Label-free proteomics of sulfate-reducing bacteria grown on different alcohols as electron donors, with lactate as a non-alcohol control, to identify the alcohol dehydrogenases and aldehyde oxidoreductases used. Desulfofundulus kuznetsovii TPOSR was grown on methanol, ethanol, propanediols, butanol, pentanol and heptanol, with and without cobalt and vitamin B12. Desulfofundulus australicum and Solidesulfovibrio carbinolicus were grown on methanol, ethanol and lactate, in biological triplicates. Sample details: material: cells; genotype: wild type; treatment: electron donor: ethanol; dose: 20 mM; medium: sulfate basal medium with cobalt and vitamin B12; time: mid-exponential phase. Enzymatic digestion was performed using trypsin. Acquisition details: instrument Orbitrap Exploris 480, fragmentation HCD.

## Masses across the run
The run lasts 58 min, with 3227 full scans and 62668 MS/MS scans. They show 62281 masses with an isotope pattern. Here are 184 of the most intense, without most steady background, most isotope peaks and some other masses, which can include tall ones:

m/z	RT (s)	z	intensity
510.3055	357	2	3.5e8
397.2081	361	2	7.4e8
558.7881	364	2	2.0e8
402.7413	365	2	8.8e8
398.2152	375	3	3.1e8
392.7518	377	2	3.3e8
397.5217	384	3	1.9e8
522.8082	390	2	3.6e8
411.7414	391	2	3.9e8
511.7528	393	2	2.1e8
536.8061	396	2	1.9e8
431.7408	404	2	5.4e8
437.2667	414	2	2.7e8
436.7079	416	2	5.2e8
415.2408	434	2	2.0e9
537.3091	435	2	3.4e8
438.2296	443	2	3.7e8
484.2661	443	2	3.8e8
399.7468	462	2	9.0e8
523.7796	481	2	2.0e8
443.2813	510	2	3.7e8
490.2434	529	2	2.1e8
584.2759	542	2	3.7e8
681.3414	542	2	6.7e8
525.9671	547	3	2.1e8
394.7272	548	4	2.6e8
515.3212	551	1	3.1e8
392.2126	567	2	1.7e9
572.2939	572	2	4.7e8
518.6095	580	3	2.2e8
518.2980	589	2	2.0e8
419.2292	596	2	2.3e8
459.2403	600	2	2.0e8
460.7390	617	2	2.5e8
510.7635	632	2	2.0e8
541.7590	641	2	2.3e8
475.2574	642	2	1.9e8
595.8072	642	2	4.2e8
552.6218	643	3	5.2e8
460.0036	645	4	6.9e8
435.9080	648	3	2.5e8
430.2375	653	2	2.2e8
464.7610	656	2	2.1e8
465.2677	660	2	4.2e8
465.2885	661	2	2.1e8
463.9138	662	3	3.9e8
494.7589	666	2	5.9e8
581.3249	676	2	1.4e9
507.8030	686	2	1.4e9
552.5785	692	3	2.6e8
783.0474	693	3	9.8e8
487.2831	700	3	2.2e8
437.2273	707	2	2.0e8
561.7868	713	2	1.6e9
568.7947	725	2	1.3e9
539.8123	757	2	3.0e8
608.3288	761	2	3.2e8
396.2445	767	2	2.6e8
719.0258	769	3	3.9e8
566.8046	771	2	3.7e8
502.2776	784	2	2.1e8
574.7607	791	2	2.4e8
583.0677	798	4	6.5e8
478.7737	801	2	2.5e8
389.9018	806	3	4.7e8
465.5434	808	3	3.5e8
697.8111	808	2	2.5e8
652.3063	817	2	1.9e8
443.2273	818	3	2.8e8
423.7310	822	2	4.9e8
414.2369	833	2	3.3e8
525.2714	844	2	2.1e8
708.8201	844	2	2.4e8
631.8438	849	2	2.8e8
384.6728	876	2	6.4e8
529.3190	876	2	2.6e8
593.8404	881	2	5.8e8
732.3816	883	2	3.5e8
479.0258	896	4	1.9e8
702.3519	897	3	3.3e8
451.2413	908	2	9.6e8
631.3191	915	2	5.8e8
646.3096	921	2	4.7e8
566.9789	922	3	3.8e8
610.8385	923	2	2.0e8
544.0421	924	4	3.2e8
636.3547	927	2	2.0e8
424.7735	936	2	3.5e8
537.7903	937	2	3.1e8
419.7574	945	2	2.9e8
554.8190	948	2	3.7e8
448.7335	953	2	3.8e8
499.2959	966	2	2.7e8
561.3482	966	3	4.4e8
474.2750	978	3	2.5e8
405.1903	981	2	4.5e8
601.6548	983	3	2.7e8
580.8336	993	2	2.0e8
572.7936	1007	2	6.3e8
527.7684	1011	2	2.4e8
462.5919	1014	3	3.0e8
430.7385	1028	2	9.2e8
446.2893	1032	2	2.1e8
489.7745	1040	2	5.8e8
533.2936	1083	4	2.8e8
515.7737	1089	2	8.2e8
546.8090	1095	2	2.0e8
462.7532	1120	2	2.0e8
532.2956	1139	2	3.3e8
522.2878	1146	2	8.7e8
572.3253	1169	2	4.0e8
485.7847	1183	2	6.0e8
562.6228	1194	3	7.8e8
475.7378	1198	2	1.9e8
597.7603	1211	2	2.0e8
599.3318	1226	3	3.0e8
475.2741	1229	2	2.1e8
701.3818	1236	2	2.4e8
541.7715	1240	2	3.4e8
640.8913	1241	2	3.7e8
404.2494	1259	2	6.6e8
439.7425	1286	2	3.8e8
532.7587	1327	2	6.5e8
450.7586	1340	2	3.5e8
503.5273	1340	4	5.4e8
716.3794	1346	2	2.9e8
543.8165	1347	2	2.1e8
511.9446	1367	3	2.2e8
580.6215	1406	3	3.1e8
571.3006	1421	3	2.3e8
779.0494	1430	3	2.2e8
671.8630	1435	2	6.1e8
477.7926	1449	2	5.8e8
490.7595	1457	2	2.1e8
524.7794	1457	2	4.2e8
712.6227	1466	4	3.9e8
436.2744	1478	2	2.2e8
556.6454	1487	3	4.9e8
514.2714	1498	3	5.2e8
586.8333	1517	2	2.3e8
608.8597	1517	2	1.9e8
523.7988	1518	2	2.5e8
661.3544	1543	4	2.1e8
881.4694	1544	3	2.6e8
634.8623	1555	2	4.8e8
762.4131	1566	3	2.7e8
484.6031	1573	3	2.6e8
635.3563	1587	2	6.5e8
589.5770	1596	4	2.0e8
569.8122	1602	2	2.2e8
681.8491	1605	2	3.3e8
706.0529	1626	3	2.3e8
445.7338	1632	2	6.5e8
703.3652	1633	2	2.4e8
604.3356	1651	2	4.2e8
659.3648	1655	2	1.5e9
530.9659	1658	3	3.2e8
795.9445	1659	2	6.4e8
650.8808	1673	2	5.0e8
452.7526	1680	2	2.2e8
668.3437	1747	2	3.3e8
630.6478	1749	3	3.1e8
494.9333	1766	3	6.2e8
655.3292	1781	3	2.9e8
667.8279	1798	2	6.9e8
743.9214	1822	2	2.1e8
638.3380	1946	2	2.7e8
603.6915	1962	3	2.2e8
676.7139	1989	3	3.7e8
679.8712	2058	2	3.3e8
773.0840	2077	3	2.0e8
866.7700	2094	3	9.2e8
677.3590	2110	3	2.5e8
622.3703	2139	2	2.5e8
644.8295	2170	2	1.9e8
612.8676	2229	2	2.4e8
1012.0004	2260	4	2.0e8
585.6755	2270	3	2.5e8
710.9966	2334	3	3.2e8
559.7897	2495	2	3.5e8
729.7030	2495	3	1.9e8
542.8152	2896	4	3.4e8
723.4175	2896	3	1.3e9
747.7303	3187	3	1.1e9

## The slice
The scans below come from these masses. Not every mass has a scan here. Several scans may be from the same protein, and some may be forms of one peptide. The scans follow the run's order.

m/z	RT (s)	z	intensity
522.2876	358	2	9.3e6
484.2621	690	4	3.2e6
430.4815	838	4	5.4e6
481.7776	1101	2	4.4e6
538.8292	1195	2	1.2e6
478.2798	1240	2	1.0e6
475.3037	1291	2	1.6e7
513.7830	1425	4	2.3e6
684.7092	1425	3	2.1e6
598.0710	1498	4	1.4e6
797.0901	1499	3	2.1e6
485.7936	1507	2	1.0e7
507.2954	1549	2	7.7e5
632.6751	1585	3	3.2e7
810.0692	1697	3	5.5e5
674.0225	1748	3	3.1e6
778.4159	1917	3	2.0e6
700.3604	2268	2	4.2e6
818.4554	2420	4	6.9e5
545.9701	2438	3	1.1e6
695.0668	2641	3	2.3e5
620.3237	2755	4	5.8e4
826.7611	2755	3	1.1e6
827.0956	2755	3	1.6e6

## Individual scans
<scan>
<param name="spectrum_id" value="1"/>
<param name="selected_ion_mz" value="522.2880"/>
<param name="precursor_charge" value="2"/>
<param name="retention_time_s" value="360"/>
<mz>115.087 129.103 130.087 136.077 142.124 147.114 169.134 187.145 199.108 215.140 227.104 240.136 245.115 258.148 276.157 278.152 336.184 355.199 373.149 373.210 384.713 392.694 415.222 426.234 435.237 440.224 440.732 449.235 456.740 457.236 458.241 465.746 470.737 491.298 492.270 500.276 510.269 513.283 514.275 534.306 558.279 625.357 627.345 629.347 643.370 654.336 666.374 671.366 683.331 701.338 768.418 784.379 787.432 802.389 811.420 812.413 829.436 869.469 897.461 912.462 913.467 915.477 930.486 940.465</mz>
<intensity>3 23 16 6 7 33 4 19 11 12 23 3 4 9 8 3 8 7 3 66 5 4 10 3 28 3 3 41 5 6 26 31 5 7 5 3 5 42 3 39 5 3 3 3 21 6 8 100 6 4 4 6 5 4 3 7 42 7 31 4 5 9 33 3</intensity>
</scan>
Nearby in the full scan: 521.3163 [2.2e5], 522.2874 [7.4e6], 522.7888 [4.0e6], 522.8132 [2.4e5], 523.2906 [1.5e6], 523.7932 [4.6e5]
Sequence: LTYRHPEK [almost certain]
From: Phenylalanine--tRNA ligase beta subunit (pheT, A0A4V0YR52, Solidesulfovibrio carbinolicus)
Fragment matches: 129.10 (y1-H2O); 130.09 (y1-NH3); 136.08 (immonium Y); 147.11 (y1); 187.15 (a2); 199.11 (int. PE-CO); 215.14 (b2); 227.10 (int. PE); 258.15 (y2-H2O); 276.16 (y2); 336.18 (b5++); 355.20 (y3-H2O); 373.21 (y3); 384.71 (b6++); 415.22 (y6++); 449.24 (b7++); 456.74 (y7-H2O++); 457.24 (y7-NH3++); 465.75 (y7++); 510.27 (y4); 513.28 (parent-H2O++); 534.31 (b4); 558.28 (int. TYRH); 643.37 (a5); 654.34 (b5-NH3); 666.37 (y5); 671.37 (b5); 768.42 (b6); 811.42 (y6-H2O); 812.41 (y6-NH3); 829.44 (y6); 869.47 (a7); 897.46 (b7); 930.49 (y7)

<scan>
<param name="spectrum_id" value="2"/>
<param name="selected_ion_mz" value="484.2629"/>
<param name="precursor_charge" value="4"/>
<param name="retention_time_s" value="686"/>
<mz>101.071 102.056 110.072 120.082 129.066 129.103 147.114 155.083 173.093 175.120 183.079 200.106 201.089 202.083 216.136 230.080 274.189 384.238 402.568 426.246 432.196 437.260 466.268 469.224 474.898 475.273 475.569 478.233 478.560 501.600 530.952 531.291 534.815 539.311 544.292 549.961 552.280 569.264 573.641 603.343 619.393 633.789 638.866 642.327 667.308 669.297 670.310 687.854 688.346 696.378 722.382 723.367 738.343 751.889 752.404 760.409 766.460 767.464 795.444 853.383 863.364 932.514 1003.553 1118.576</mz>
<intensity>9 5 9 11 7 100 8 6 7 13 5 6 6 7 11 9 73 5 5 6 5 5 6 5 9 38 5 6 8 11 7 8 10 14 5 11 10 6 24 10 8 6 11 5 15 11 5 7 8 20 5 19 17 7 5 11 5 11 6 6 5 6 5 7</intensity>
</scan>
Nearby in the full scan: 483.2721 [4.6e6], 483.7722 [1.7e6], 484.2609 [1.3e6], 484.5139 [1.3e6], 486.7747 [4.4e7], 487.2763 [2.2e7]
Sequence: SKAGAQDAHEAIRPIDVR [almost certain]
From: DNA topoisomerase 1 (topA, A0A4V0YRD0, Solidesulfovibrio carbinolicus)
Fragment matches: 101.07 (immonium Q); 102.06 (immonium E); 110.07 (immonium H); 175.12 (y1); 200.11 (int. AGA); 216.14 (b2); 274.19 (y2); 402.57 (y10+++); 426.25 (y11+++); 530.95 (y14+++); 531.29 (y14+++ isotope); 534.82 (y9++); 549.96 (y15+++); 573.64 (y16+++); 603.34 (y10++); 638.87 (y11++); 696.38 (y12++); 751.89 (y13-NH3++); 760.41 (y13++)

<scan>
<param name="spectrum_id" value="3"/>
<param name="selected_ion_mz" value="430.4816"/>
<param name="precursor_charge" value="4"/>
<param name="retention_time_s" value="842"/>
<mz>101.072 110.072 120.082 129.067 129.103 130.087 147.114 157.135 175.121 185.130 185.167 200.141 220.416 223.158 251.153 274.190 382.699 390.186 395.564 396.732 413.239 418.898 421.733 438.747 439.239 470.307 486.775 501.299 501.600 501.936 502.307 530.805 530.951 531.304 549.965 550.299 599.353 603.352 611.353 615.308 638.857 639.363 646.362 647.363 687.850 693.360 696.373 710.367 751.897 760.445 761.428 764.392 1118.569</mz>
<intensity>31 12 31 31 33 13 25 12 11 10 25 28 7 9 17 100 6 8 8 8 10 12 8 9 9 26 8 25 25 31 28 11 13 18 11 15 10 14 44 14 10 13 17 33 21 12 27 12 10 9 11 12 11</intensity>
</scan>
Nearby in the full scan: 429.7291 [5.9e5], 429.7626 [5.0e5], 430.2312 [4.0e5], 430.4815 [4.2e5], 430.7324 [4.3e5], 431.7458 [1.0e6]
Relative to scan 2, the neutral mass is about 215.13 Da lighter. Recurring here: that scan's y1, y2, y10++, y11++, y12++, y14+++ and y15+++.
Sequence: AGAQDAHEAIRPIDVR [almost certain]
From: DNA topoisomerase 1 (topA, A0A4V0YRD0, Solidesulfovibrio carbinolicus)
Fragment matches: 101.07 (a2); 110.07 (immonium H); 129.07 (b2); 175.12 (y1); 274.19 (y2); 502.31 (y4); 530.95 (y14+++); 549.97 (y15+++); 550.30 (y15+++ isotope); 599.35 (y5); 603.35 (y10++); 638.86 (y11++); 639.36 (y11++ isotope); 687.85 (y12-NH3++); 696.37 (y12++); 751.90 (y13-NH3++); 764.39 (b15-NH3++)

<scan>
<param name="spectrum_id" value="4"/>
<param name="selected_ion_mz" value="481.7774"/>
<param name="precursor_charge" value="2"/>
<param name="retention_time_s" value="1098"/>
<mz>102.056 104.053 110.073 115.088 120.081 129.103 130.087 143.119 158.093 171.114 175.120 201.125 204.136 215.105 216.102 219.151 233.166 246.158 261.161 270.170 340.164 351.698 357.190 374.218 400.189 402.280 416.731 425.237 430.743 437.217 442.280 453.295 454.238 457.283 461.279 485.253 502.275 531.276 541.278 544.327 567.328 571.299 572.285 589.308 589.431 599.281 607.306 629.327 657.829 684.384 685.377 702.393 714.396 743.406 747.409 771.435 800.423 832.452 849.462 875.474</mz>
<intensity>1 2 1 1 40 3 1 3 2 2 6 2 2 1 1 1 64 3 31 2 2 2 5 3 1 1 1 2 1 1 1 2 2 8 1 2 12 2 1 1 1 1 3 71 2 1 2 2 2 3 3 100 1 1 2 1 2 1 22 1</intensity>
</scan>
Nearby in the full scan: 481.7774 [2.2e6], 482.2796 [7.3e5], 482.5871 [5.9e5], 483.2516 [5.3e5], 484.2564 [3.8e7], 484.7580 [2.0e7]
Sequence: LFLSQQAR [almost certain]
From: DNA topoisomerase 1 (topA, A0A4V0YRD0, Solidesulfovibrio carbinolicus)
Fragment matches: 120.08 (immonium F); 158.09 (y1-NH3); 175.12 (y1); 201.13 (int. LS); 233.17 (a2); 246.16 (y2); 261.16 (b2); 351.70 (y6++); 357.19 (y3-NH3); 374.22 (y3); 425.24 (y7++); 461.28 (b4); 485.25 (y4-NH3); 502.28 (y4); 571.30 (y5-H2O); 572.29 (y5-NH3); 589.31 (y5); 684.38 (y6-H2O); 702.39 (y6); 849.46 (y7)

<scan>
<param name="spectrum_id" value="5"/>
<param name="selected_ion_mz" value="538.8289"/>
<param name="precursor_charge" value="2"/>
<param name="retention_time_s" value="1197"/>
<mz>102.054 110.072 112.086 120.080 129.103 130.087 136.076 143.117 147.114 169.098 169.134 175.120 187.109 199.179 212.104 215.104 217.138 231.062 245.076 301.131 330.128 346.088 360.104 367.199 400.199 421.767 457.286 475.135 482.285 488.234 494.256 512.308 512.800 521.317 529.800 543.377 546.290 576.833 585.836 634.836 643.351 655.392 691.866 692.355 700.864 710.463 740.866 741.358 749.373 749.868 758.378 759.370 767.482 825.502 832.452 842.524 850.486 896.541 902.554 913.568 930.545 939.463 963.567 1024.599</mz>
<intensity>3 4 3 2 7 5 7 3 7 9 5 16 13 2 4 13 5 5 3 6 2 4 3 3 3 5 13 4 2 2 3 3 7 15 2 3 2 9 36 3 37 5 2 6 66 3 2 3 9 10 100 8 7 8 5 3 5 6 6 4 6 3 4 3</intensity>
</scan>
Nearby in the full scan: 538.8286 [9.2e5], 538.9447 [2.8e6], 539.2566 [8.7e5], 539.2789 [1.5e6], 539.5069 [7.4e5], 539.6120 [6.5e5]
Sequence: ILDRLVGYK [highly likely]
From: DNA topoisomerase 1 (topA, A0A4V0YRD0, Solidesulfovibrio carbinolicus)
Fragment matches: 112.09 (immonium R-NH3); 129.10 (y1-H2O); 130.09 (y1-NH3); 136.08 (immonium Y); 147.11 (y1); 199.18 (a2); 367.20 (y3); 482.29 (y8++); 710.46 (b6); 767.48 (b7); 850.49 (y7); 902.55 (a8); 930.55 (b8); 963.57 (y8)

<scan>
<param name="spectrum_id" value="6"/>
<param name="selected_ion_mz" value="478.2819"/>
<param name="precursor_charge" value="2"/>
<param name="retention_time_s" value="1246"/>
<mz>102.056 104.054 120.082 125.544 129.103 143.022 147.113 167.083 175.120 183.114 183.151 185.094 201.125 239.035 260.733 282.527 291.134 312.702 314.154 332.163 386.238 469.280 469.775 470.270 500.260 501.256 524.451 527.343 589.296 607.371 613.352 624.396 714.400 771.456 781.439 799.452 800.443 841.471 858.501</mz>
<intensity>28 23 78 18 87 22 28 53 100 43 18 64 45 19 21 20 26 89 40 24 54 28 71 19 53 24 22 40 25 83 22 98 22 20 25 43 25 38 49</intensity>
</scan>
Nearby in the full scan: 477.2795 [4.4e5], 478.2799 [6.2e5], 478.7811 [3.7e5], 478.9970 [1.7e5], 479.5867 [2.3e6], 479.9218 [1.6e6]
Sequence: PSFPPVRR [almost certain]
From: Phenylalanine--tRNA ligase beta subunit (pheT, A0A4V0YR52, Solidesulfovibrio carbinolicus)
Fragment matches: 120.08 (immonium F); 167.08 (b2-H2O); 175.12 (y1); 185.09 (b2); 312.70 (y5++); 314.15 (b3-H2O); 332.16 (b3); 386.24 (y6++); 469.28 (parent-H2O++); 527.34 (y4); 607.37 (y5-NH3); 624.40 (y5); 771.46 (y6); 781.44 (b7); 841.47 (y7-NH3); 858.50 (y7)

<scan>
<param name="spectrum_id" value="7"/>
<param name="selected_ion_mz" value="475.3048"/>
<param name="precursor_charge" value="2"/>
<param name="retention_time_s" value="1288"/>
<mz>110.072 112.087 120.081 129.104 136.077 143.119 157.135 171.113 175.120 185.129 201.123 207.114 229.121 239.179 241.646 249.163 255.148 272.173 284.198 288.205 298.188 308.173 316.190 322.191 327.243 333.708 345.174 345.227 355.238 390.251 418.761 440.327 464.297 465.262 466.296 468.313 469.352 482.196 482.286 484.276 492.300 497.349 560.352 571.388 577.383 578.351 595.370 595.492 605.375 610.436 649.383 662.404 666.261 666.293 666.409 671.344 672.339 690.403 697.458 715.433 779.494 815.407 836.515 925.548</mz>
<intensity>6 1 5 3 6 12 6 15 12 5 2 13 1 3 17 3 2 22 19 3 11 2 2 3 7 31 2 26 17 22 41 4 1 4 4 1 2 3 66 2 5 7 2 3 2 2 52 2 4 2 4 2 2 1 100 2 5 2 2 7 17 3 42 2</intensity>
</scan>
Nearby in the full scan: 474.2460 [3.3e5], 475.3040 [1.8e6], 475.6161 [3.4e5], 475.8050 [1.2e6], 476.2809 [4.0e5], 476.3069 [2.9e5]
Sequence: LGIALHGLR [almost certain]
From: Phenylalanine--tRNA ligase beta subunit (pheT, A0A4V0YR52, Solidesulfovibrio carbinolicus)
Fragment matches: 110.07 (immonium H); 112.09 (immonium R-NH3); 143.12 (a2); 157.14 (int. IA-CO); 171.11 (b2); 175.12 (y1); 185.13 (int. IA); 241.65 (y4++); 284.20 (b3); 288.21 (y2); 298.19 (y5++); 308.17 (int. LHG); 322.19 (int. ALH); 327.24 (a4); 333.71 (y6++); 345.23 (y3); 355.24 (b4); 390.25 (y7++); 418.76 (y8++); 465.26 (y4-NH3); 466.30 (parent-H2O++); 482.29 (y4); 577.38 (a6); 595.37 (y5); 605.38 (b6); 649.38 (y6-NH3); 662.40 (b7); 666.41 (y6); 779.49 (y7); 836.52 (y8)
Probably mixed in: KVGLVLSGGNIDPR (3+, m/z 475.62): 272.17 (y2); 497.35 (b5); 610.44 (b6); 815.41 (y8); 925.55 (b10)

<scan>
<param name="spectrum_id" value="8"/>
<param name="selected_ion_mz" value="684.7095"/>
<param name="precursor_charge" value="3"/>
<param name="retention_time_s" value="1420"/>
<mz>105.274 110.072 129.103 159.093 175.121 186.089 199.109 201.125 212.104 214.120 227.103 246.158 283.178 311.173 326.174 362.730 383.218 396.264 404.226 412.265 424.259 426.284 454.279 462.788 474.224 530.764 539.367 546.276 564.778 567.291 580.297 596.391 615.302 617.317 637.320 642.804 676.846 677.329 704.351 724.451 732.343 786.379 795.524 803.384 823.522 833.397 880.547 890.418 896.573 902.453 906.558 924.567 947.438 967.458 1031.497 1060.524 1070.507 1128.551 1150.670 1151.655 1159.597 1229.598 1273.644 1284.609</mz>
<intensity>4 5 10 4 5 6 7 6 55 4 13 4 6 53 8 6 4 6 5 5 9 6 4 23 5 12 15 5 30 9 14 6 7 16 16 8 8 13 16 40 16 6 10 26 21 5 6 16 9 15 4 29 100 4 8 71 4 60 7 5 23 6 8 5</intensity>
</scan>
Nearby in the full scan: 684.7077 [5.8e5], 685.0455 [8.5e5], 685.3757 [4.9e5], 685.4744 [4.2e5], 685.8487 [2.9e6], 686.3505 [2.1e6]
Sequence: RLGVIGQVTPEVADAYHAR [almost certain]
From: Phenylalanine--tRNA ligase beta subunit (pheT, A0A4V0YR52, Solidesulfovibrio carbinolicus)
Fragment matches: 110.07 (immonium H); 175.12 (y1); 246.16 (y2); 326.17 (int. PEV); 362.73 (b7++); 383.22 (y3); 412.27 (b8++); 426.28 (b4); 454.28 (b9-NH3++); 462.79 (b9++); 539.37 (b5); 546.28 (y4); 564.78 (y10++); 596.39 (b6); 615.30 (y11++); 617.32 (y5); 724.45 (b7); 732.34 (y6); 795.52 (a8); 803.38 (y7); 823.52 (b8); 896.57 (a9); 902.45 (y8); 906.56 (b9-H2O); 924.57 (b9); 1031.50 (y9); 1128.55 (y10); 1150.67 (b11); 1229.60 (y11)

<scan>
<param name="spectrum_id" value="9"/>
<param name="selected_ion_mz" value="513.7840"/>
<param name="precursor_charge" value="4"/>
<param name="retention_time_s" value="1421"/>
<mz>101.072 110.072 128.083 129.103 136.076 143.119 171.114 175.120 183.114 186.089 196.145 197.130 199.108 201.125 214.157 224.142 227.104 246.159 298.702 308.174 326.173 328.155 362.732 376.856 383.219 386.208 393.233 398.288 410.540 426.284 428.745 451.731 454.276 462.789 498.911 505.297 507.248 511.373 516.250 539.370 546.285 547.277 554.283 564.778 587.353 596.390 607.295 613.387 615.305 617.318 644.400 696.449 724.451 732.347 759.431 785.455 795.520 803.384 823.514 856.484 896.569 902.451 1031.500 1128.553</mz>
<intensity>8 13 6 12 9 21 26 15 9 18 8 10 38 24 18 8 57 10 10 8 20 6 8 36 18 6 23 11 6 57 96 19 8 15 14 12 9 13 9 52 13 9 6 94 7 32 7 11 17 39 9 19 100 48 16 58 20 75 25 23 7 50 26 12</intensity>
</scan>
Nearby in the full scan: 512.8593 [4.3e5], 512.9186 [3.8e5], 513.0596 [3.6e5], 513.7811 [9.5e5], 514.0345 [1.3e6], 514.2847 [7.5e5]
The same neutral mass as scan 8, in a different charge state and at about the same time. The peaks in common include scan 8's y5, y6, y7, y8, y9, y10, y10++ and y11++.
Sequence: RLGVIGQVTPEVADAYHAR [almost certain]
From: Phenylalanine--tRNA ligase beta subunit (pheT, A0A4V0YR52, Solidesulfovibrio carbinolicus)
Fragment matches: 101.07 (immonium Q); 110.07 (immonium H); 136.08 (immonium Y); 143.12 (int. LG-CO); 171.11 (int. LG); 175.12 (y1); 183.11 (int. VT-H2O); 186.09 (int. GQ); 199.11 (int. TP); 201.13 (int. VT); 227.10 (int. PE); 246.16 (y2); 298.70 (b6++); 326.17 (int. PEV); 328.16 (int. TPE); 362.73 (b7++); 376.86 (y10+++); 383.22 (y3); 386.21 (int. GQVT); 398.29 (a4); 410.54 (y11+++); 426.28 (b4); 451.73 (y8++); 454.28 (b9-NH3++); 462.79 (b9++); 507.25 (y9-H2O++); 511.37 (a5); 516.25 (y9++); 539.37 (b5); 546.29 (y4); 564.78 (y10++); 596.39 (b6); 615.31 (y11++); 617.32 (y5); 724.45 (b7); 732.35 (y6); 795.52 (a8); 803.38 (y7); 823.51 (b8); 902.45 (y8); 1031.50 (y9); 1128.55 (y10)

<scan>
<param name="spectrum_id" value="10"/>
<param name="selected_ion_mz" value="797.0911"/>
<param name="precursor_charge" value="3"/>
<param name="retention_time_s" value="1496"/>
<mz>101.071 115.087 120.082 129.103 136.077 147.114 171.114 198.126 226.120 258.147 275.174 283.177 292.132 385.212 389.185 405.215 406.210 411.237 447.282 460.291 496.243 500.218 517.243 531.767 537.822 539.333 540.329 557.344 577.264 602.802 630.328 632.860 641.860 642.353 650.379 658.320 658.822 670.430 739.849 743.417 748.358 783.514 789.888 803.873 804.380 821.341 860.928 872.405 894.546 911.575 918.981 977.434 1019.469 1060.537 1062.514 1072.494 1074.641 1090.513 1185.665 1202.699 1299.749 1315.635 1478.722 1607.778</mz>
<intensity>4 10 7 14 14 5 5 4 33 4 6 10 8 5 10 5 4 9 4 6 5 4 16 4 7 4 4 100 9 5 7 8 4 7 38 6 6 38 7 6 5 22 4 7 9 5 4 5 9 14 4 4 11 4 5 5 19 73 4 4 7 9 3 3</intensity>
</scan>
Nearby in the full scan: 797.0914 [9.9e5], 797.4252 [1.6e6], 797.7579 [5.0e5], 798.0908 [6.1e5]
Sequence: LGVDEKDDFAPQYQIIPGKQK [almost certain]
From: DNA topoisomerase 1 (topA, A0A4V0YRD0, Solidesulfovibrio carbinolicus)
Fragment matches: 101.07 (immonium Q); 120.08 (immonium F); 129.10 (y1-H2O); 136.08 (immonium Y); 147.11 (y1); 171.11 (b2); 198.13 (int. PQ-CO); 226.12 (int. PQ); 258.15 (y2-NH3); 275.17 (y2); 283.18 (int. PGK); 292.13 (int. QY); 385.21 (b4); 389.19 (int. PQY); 405.22 (int. YQI); 411.24 (int. PGKQ); 460.29 (y4); 496.24 (b5-H2O); 517.24 (int. PQYQ); 537.82 (y9++); 557.34 (y5); 630.33 (int. PQYQI); 641.86 (y11-NH3++); 642.35 (b6); 650.38 (y11++); 658.32 (b12++); 658.82 (b12++ isotope); 670.43 (y6); 739.85 (b13++); 743.42 (int. PQYQII); 783.51 (y7); 803.87 (b14++); 804.38 (b14++ isotope); 872.41 (b8); 894.55 (y8-NH3); 911.58 (y8); 1019.47 (b9); 1060.54 (y18++); 1062.51 (a10); 1072.49 (b10-H2O); 1074.64 (y9); 1090.51 (b10); 1185.67 (y10-NH3); 1202.70 (y10); 1299.75 (y11); 1315.64 (b12)

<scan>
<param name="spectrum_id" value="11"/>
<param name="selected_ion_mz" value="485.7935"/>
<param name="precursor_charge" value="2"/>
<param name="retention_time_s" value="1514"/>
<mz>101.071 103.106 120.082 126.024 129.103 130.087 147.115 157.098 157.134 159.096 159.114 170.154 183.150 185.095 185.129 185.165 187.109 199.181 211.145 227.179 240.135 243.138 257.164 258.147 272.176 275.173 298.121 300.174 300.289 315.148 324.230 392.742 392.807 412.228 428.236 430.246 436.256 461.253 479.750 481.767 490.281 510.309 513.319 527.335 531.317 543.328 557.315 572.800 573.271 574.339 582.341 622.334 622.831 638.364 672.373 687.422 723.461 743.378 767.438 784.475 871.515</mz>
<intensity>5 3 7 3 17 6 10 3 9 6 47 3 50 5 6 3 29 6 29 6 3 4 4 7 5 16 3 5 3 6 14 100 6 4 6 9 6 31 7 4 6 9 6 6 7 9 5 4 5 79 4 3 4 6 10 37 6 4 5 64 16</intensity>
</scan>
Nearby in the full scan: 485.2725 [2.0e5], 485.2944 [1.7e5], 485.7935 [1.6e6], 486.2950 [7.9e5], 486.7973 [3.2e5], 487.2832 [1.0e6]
Sequence: VSPILWQK [almost certain]
From: DNA topoisomerase 1 (topA, A0A4V0YRD0, Solidesulfovibrio carbinolicus)
Fragment matches: 101.07 (immonium Q); 129.10 (y1-H2O); 130.09 (y1-NH3); 147.12 (y1); 157.10 (int. SP-CO); 159.11 (a2); 183.15 (int. PI-CO); 185.10 (int. SP); 187.11 (b2); 211.15 (int. PI); 257.16 (y2-H2O); 258.15 (y2-NH3); 272.18 (int. LW-CO); 275.17 (y2); 300.17 (int. LW); 315.15 (int. WQ); 324.23 (int. PIL); 392.74 (y6++); 436.26 (y7++); 461.25 (y3); 510.31 (int. PILW); 557.32 (y4-NH3); 574.34 (y4); 687.42 (y5); 784.48 (y6); 871.52 (y7)

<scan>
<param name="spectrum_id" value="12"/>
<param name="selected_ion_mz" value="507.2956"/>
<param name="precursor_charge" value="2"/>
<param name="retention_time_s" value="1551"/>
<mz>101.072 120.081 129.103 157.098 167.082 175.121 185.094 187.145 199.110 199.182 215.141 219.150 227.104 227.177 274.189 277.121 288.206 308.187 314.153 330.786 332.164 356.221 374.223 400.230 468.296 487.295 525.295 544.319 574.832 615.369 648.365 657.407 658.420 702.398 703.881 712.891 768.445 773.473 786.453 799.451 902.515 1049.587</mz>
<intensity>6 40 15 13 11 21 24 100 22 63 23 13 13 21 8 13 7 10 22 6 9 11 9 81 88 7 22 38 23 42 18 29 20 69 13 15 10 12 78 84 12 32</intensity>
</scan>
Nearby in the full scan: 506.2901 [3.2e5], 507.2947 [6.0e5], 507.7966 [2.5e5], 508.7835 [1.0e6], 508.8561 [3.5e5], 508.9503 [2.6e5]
Sequence: TLPSFPPVR [almost certain]
From: Phenylalanine--tRNA ligase beta subunit (pheT, A0A4V0YR52, Solidesulfovibrio carbinolicus)
Fragment matches: 120.08 (immonium F); 157.10 (int. PS-CO); 167.08 (int. PS-H2O); 175.12 (y1); 185.09 (int. PS); 187.15 (a2); 215.14 (b2); 274.19 (y2); 308.19 (y5++); 314.15 (int. PSF-H2O); 332.16 (int. PSF); 400.23 (y7++); 468.30 (y4); 615.37 (y5); 702.40 (y6); 799.45 (y7)

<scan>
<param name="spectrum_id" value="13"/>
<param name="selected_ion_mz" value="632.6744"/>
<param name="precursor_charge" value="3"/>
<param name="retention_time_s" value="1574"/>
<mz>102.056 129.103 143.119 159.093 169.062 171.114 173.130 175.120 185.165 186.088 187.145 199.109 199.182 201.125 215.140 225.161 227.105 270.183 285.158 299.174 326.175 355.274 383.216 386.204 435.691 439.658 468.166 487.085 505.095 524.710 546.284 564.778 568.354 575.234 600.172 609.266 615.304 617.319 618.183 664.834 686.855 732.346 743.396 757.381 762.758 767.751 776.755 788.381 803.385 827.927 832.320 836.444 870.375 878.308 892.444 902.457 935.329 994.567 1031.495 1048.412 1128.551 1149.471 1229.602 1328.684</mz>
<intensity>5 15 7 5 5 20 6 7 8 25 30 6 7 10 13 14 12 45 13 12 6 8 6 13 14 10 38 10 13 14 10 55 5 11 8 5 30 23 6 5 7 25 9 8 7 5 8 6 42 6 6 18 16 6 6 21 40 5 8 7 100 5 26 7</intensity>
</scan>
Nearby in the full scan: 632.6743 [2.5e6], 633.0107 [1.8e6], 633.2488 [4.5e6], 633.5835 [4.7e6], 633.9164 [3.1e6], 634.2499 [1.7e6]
Against scan 8, this peptide measures about 156.11 Da lighter. Shared peaks include scan 8's y6, y7, y8, y9, y10, y10++, y11 and y11++. Shifted by that mass: that scan's b4 to 270.18 (b3 here), b7 to 568.35 (b6 here), b11 to 994.57 (b10 here).
Sequence: LGVIGQVTPEVADAYHAR [almost certain]
From: Phenylalanine--tRNA ligase beta subunit (pheT, A0A4V0YR52, Solidesulfovibrio carbinolicus)
Fragment matches: 102.06 (immonium E); 143.12 (a2); 171.11 (b2); 173.13 (int. VT-CO); 175.12 (y1); 186.09 (int. GQ); 199.11 (int. TP); 201.13 (int. VT); 227.11 (int. PE); 270.18 (b3); 285.16 (int. GQV); 299.17 (int. IGQ); 326.18 (int. PEV); 383.22 (y3); 386.20 (int. GQVT); 546.28 (y4); 564.78 (y10++); 568.35 (b6); 615.30 (y11++); 617.32 (y5); 664.83 (y12++); 732.35 (y6); 757.38 (y14++); 803.39 (y7); 902.46 (y8); 994.57 (b10); 1031.50 (y9); 1128.55 (y10); 1229.60 (y11); 1328.68 (y12)

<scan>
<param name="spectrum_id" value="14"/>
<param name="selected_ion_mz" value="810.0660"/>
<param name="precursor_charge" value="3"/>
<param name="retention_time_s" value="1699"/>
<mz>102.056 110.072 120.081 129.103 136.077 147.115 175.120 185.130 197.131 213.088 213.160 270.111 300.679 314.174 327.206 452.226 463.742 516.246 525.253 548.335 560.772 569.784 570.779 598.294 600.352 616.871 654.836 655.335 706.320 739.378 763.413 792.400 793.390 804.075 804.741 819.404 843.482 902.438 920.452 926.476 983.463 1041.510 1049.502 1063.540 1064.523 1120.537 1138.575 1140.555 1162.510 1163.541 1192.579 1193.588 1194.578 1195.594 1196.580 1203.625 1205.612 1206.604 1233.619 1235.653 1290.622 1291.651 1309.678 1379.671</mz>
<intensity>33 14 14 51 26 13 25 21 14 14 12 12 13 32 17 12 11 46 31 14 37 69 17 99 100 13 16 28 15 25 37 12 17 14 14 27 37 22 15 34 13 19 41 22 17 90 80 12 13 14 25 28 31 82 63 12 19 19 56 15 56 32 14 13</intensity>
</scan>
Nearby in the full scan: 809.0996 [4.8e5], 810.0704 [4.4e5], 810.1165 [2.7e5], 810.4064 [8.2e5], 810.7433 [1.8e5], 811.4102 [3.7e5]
Sequence: DAAREYITEALGPDYYPEKAR [almost certain]
From: DNA topoisomerase 1 (topA, A0A4V0YRD0, Solidesulfovibrio carbinolicus)
Fragment matches: 102.06 (immonium E); 136.08 (immonium Y); 175.12 (y1); 185.13 (int. AL); 213.09 (int. PD); 270.11 (int. GPD); 300.68 (y5++); 314.17 (int. EAL); 463.74 (y7++); 516.25 (b9-H2O++); 525.25 (b9++); 560.77 (b10++); 569.78 (y9++); 598.29 (y10++); 600.35 (y5); 654.84 (y11++); 706.32 (b6); 763.41 (y6); 804.08 (parent-H2O+++); 819.40 (b7); 902.44 (b8-H2O); 920.45 (b8); 926.48 (y7); 1041.51 (y8); 1049.50 (b9); 1120.54 (b10); 1138.58 (y9); 1195.59 (y10); 1233.62 (b11); 1291.65 (y11-NH3)

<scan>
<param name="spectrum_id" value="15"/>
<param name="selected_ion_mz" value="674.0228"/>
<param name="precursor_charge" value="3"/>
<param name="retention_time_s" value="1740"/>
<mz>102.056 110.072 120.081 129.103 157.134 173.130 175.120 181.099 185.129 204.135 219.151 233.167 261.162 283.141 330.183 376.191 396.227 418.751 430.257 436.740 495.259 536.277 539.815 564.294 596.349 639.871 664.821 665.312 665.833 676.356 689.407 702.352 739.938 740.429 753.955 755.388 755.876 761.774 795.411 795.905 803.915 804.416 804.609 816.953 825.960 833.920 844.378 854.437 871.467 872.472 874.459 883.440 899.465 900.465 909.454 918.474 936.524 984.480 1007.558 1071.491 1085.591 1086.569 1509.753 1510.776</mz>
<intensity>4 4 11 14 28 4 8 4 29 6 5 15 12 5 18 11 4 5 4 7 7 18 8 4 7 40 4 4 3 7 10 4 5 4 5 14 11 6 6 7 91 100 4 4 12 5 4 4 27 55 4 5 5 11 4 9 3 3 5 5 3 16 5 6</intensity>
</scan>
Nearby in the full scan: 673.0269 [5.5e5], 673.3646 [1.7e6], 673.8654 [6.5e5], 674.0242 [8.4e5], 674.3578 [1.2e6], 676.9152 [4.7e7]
Sequence: LAAGTPPEFEAELAKYQGK [highly likely]
From: DNA topoisomerase 1 (topA, A0A4V0YRD0, Solidesulfovibrio carbinolicus)
Fragment matches: 102.06 (immonium E); 120.08 (immonium F); 129.10 (y1-H2O); 157.13 (a2); 185.13 (b2); 204.14 (y2); 396.23 (b5-H2O); 495.26 (y4); 755.39 (y13++); 803.92 (y14++); 804.42 (y14++ isotope); 854.44 (y15++); 909.45 (y17-H2O++); 918.47 (y17++); 936.52 (y8); 1007.56 (y9)

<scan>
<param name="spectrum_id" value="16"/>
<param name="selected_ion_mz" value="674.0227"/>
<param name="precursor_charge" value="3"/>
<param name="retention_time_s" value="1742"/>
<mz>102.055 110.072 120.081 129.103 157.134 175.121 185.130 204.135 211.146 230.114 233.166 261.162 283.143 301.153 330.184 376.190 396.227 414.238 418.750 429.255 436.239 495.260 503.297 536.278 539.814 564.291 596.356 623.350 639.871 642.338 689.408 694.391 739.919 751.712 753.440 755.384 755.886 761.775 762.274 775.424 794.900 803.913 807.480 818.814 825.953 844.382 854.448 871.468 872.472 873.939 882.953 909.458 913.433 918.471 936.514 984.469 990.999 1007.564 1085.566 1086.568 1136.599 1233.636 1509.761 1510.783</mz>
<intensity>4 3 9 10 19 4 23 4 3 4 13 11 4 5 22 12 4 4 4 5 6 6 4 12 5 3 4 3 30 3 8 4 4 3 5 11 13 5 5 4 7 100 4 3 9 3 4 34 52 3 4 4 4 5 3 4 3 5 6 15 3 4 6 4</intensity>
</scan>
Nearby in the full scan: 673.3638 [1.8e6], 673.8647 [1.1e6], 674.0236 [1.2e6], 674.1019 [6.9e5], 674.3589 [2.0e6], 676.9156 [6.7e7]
Same precursor as scan 15 and at about the same time. Recurring here: that scan's y2, y4, y8, y9, y13++, y14++, y15++ and y17++.
Sequence: LAAGTPPEFEAELAKYQGK [almost certain]
From: DNA topoisomerase 1 (topA, A0A4V0YRD0, Solidesulfovibrio carbinolicus)
Fragment matches: 102.06 (immonium E); 120.08 (immonium F); 129.10 (y1-H2O); 157.13 (a2); 185.13 (b2); 204.14 (y2); 230.11 (int. AGT); 301.15 (int. AAGT); 396.23 (b5-H2O); 414.24 (b5); 495.26 (y4); 623.35 (y5); 642.34 (y11++); 694.39 (y6); 755.38 (y13++); 755.89 (y13++ isotope); 794.90 (y14-H2O++); 803.91 (y14++); 807.48 (y7); 854.45 (y15++); 873.94 (y16-H2O++); 882.95 (y16++); 909.46 (y17-H2O++); 918.47 (y17++); 936.51 (y8); 1007.56 (y9); 1136.60 (y10); 1509.76 (y13)

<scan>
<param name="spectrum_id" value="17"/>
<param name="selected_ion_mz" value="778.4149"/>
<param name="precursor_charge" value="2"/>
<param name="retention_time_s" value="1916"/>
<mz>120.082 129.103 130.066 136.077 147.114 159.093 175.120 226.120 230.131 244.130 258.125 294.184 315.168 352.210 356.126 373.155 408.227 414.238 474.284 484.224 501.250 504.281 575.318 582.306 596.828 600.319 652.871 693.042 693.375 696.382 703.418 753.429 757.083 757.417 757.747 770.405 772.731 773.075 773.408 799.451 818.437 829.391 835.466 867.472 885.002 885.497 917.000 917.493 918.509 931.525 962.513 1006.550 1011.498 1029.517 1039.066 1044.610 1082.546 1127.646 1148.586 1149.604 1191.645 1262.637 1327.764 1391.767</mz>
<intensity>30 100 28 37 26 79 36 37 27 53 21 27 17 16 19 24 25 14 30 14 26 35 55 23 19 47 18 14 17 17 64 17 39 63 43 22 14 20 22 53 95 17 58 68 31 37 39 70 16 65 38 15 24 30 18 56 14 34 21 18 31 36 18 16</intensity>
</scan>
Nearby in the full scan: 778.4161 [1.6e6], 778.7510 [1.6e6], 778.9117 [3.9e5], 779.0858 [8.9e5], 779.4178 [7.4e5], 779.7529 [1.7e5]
Sequence: RAFVPVEYWNFK [almost certain]
From: DNA topoisomerase 1 (topA, A0A4V0YRD0, Solidesulfovibrio carbinolicus)
Fragment matches: 120.08 (immonium F); 129.10 (y1-H2O); 136.08 (immonium Y); 147.11 (y1); 159.09 (immonium W); 294.18 (y2); 408.23 (y3); 474.28 (b4); 582.31 (y9-H2O++); 799.45 (b7); 962.51 (b8); 1082.55 (y8); 1148.59 (b9); 1262.64 (b10)
Probably mixed in: WADKVGGDISIM[+15.9949]LLDKASLER (3+, m/z 778.42): 175.12 (y1); 258.13 (b2); 373.16 (b3); 501.25 (b4); 504.28 (y4); 575.32 (y5); 600.32 (b5); 703.42 (y6); 818.44 (y7); 829.39 (b8); 931.53 (y8); 1044.61 (y9); 1191.65 (y10); 1391.77 (y12)

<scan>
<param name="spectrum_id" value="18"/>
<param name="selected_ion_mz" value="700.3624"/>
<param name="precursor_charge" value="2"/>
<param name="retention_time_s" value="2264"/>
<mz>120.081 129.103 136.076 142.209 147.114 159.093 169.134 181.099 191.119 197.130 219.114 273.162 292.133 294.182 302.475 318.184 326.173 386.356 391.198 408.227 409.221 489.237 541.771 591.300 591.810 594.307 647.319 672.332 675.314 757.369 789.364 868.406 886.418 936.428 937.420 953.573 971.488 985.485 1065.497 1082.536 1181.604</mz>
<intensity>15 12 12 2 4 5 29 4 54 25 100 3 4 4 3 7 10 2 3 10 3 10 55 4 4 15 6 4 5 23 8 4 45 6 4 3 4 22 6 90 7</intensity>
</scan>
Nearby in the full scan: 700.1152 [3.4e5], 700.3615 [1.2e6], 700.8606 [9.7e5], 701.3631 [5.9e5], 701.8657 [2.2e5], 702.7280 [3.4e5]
Relative to scan 17, the neutral mass is about 156.11 Da lighter. The peaks in common include that scan's y1, y2, y3 and y8. Shifted by that mass: scan 17's b4 to 318.18 (b3 here).
Sequence: AFVPVEYWNFK [almost certain]
From: DNA topoisomerase 1 (topA, A0A4V0YRD0, Solidesulfovibrio carbinolicus)
Fragment matches: 120.08 (immonium F); 129.10 (y1-H2O); 136.08 (immonium Y); 147.11 (y1); 159.09 (immonium W); 169.13 (int. VP-CO); 191.12 (a2); 197.13 (int. VP); 219.11 (b2); 294.18 (y2); 318.18 (b3); 326.17 (int. PVE); 391.20 (y3-NH3); 408.23 (y3); 489.24 (int. PVEY); 541.77 (y8++); 591.30 (y9++); 594.31 (y4); 675.31 (int. PVEYW); 757.37 (y5); 789.36 (int. PVEYWN); 868.41 (y6-H2O); 886.42 (y6); 985.49 (y7); 1082.54 (y8); 1181.60 (y9)

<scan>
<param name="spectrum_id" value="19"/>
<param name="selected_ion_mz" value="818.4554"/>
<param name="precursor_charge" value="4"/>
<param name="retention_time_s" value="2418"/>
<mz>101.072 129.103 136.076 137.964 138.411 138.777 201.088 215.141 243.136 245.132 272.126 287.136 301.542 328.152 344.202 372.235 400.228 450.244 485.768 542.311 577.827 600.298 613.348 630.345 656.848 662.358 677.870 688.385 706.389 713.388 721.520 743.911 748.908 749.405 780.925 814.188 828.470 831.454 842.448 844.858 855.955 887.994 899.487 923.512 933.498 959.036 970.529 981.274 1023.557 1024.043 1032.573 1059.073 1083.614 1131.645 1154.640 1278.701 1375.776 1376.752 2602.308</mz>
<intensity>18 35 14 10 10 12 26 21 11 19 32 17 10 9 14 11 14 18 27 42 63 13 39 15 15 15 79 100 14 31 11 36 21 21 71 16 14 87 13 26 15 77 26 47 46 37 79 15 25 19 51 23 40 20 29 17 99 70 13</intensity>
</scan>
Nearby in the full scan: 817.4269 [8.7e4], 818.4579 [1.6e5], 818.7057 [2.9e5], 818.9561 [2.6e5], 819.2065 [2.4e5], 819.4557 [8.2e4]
Sequence: KLEIGSAEAALAAEAAITGQPFVVTAVTEKER [highly likely]
From: DNA topoisomerase 1 (topA, A0A4V0YRD0, Solidesulfovibrio carbinolicus)
Fragment matches: 101.07 (immonium Q); 201.09 (int. AE); 215.14 (int. IT); 243.14 (int. LE); 245.13 (int. PF); 272.13 (int. AEA); 287.14 (y2-NH3); 344.20 (int. PFV); 450.24 (b9++); 485.77 (b10++); 542.31 (b11++); 577.83 (b12++); 613.35 (b13++); 662.36 (y5); 677.87 (b14++); 688.39 (y12++); 706.39 (y20+++); 713.39 (b15++); 743.91 (y13-NH3++); 748.91 (b16++); 749.41 (b16++ isotope); 780.93 (y14++); 814.19 (parent-NH3++++); 831.45 (y15++); 887.99 (y16++); 899.49 (b9); 923.51 (y17++); 933.50 (y8); 959.04 (y18++); 970.53 (b10); 1023.56 (y19++); 1032.57 (y9); 1059.07 (y20++); 1083.61 (b11); 1131.65 (y10); 1154.64 (b12); 1278.70 (y11); 1375.78 (y12)

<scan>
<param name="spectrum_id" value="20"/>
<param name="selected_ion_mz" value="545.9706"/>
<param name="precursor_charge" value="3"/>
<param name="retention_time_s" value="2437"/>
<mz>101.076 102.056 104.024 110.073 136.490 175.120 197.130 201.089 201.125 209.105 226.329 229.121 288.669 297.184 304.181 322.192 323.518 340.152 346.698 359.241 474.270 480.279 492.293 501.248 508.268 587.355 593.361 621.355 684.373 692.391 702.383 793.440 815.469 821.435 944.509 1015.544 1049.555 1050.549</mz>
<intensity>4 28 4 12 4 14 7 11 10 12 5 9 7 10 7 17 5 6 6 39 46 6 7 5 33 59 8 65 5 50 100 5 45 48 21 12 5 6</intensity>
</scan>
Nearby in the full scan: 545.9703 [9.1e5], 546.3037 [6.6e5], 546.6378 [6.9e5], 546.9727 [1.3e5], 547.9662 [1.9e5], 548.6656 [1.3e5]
Sequence: HALWLAELDLDALR [almost certain]
From: Phenylalanine--tRNA ligase beta subunit (pheT, A0A4V0YR52, Solidesulfovibrio carbinolicus)
Fragment matches: 102.06 (immonium E); 110.07 (immonium H); 175.12 (y1); 201.09 (int. AE); 201.13 (int. LD-CO); 209.11 (b2); 229.12 (int. LD); 304.18 (b3-H2O); 322.19 (b3); 346.70 (b6++); 359.24 (y3); 474.27 (y4); 508.27 (b4); 587.36 (y5); 593.36 (a5); 621.36 (b5); 684.37 (y6-H2O); 692.39 (b6); 702.38 (y6); 793.44 (a7); 815.47 (y7); 821.44 (b7); 944.51 (y8); 1015.54 (y9); 1049.56 (b9)

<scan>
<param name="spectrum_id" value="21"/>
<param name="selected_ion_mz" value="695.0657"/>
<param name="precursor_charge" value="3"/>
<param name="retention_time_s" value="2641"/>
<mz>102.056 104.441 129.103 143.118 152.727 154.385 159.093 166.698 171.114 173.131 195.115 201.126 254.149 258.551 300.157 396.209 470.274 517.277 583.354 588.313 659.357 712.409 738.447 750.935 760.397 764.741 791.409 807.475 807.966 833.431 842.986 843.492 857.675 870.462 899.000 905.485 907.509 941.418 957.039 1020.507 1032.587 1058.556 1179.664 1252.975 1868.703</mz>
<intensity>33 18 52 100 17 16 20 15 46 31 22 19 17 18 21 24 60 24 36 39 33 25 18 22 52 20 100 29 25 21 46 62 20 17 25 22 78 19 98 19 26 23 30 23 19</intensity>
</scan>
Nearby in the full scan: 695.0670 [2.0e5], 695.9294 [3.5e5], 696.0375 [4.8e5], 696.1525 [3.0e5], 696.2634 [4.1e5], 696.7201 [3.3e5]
Sequence: GIVEALIAHFKLPAGVYER [highly likely]
From: Phenylalanine--tRNA ligase beta subunit (pheT, A0A4V0YR52, Solidesulfovibrio carbinolicus)
Fragment matches: 102.06 (immonium E); 143.12 (a2); 171.11 (b2); 300.16 (int. VEA); 396.21 (y7++); 583.35 (b6); 750.94 (b15-NH3++); 791.41 (y7); 807.48 (y14++); 842.99 (y15++); 843.49 (y15++ isotope); 899.00 (y16-NH3++); 907.51 (y16++); 957.04 (y17++); 1032.59 (y9); 1179.66 (y10)

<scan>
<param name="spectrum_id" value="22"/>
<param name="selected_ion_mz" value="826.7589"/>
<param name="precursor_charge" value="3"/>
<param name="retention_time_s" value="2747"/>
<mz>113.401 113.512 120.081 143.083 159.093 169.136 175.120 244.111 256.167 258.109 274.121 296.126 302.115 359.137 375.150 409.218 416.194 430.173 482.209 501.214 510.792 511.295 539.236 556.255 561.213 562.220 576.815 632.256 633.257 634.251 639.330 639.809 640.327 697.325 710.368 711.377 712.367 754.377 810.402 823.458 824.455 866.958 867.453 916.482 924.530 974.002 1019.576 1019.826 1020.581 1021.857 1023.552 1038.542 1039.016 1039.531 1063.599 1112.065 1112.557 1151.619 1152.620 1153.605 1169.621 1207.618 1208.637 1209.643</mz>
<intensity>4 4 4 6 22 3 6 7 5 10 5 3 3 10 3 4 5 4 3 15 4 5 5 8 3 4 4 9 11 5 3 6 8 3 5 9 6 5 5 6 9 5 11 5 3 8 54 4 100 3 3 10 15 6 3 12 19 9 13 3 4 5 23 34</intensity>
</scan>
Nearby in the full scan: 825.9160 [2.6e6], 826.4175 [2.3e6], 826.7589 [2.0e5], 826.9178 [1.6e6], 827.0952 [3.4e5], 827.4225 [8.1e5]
Sequence: AAIFEDVLLIDAFTPEGTDERR [highly likely]
From: Phenylalanine--tRNA ligase beta subunit (pheT, A0A4V0YR52, Solidesulfovibrio carbinolicus)
Fragment matches: 120.08 (immonium F); 143.08 (b2); 175.12 (y1); 256.17 (b3); 639.81 (y11++); 697.33 (y12++); 810.40 (y14++); 866.96 (y15++); 916.48 (y16++); 974.00 (y17++); 1112.07 (y19++)
Probably mixed in: AADWGMPVLAMVYAR (2+, m/z 825.91): 258.11 (b3); 409.22 (y3); 501.21 (b5); 632.26 (b6); 639.33 (y5); 710.37 (y6); 823.46 (y7); 1019.58 (y9)

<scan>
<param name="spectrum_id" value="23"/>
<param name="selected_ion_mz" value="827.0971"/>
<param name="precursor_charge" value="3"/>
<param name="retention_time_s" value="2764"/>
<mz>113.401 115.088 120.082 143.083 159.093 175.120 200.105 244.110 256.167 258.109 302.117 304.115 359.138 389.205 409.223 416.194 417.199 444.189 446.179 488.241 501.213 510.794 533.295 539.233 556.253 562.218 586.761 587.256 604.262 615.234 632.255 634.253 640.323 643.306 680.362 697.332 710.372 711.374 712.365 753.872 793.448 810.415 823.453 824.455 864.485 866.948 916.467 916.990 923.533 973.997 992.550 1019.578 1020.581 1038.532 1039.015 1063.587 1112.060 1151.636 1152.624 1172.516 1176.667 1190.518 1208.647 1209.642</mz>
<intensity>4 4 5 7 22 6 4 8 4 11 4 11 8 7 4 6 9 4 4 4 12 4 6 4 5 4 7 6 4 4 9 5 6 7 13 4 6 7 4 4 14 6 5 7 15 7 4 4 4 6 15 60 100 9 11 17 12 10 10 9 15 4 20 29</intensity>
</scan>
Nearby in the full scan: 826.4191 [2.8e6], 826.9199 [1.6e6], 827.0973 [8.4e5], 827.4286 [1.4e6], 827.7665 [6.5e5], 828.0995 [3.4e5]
Sequence: AAIFEDVLLIDAFTPEGTDERR isolated at M+1 [highly likely]
From: Phenylalanine--tRNA ligase beta subunit (pheT, A0A4V0YR52, Solidesulfovibrio carbinolicus)
Fragment matches: 115.09 (a2); 120.08 (immonium F); 143.08 (b2); 175.12 (y1); 256.17 (b3); 697.33 (y12++); 753.87 (y13++); 810.42 (y14++); 866.95 (y15++); 916.47 (y16++); 974.00 (y17++); 1038.53 (y18++); 1112.06 (y19++)

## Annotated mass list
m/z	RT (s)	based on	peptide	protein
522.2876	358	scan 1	LTYRHPEK	pheT
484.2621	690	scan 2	SKAGAQDAHEAIRPIDVR	topA
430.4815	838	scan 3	AGAQDAHEAIRPIDVR	topA
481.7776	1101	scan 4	LFLSQQAR	topA
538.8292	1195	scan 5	ILDRLVGYK	topA
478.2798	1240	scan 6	PSFPPVRR	pheT
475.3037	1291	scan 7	LGIALHGLR	pheT
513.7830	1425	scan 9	RLGVIGQVTPEVADAYHAR	pheT
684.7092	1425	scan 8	RLGVIGQVTPEVADAYHAR	pheT
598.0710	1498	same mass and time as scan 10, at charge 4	LGVDEKDDFAPQYQIIPGKQK	topA
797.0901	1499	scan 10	LGVDEKDDFAPQYQIIPGKQK	topA
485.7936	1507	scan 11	VSPILWQK	topA
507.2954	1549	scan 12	TLPSFPPVR	pheT
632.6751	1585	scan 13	LGVIGQVTPEVADAYHAR	pheT
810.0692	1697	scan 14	DAAREYITEALGPDYYPEKAR	topA
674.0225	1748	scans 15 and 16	LAAGTPPEFEAELAKYQGK	topA
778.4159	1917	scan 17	RAFVPVEYWNFK	topA
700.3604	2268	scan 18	AFVPVEYWNFK	topA
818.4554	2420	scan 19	KLEIGSAEAALAAEAAITGQPFVVTAVTEKER	topA
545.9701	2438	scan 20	HALWLAELDLDALR	pheT
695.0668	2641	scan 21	GIVEALIAHFKLPAGVYER	pheT
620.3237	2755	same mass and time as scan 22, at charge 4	AAIFEDVLLIDAFTPEGTDERR	pheT
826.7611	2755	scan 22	AAIFEDVLLIDAFTPEGTDERR	pheT
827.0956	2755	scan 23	AAIFEDVLLIDAFTPEGTDERR isolated at M+1	pheT

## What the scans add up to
- Scans 1, 6, 7, 8, 9, 12, 13, 20, 21, 22 and 23: 9 peptides of Phenylalanine--tRNA ligase beta subunit (pheT, A0A4V0YR52, Solidesulfovibrio carbinolicus). These scans cover residues 599-607, 627-645, 664-696, 708-717, 741-762 and 767-774 of its 801 residues.
- Scans 2, 3, 4, 5, 10, 11, 14, 15, 16, 17, 18 and 19: 11 peptides of DNA topoisomerase 1 (topA, A0A4V0YRD0, Solidesulfovibrio carbinolicus). These scans cover residues 42-62, 132-139, 141-157, 183-194, 197-247, 313-333 and 337-354 of its 755 residues.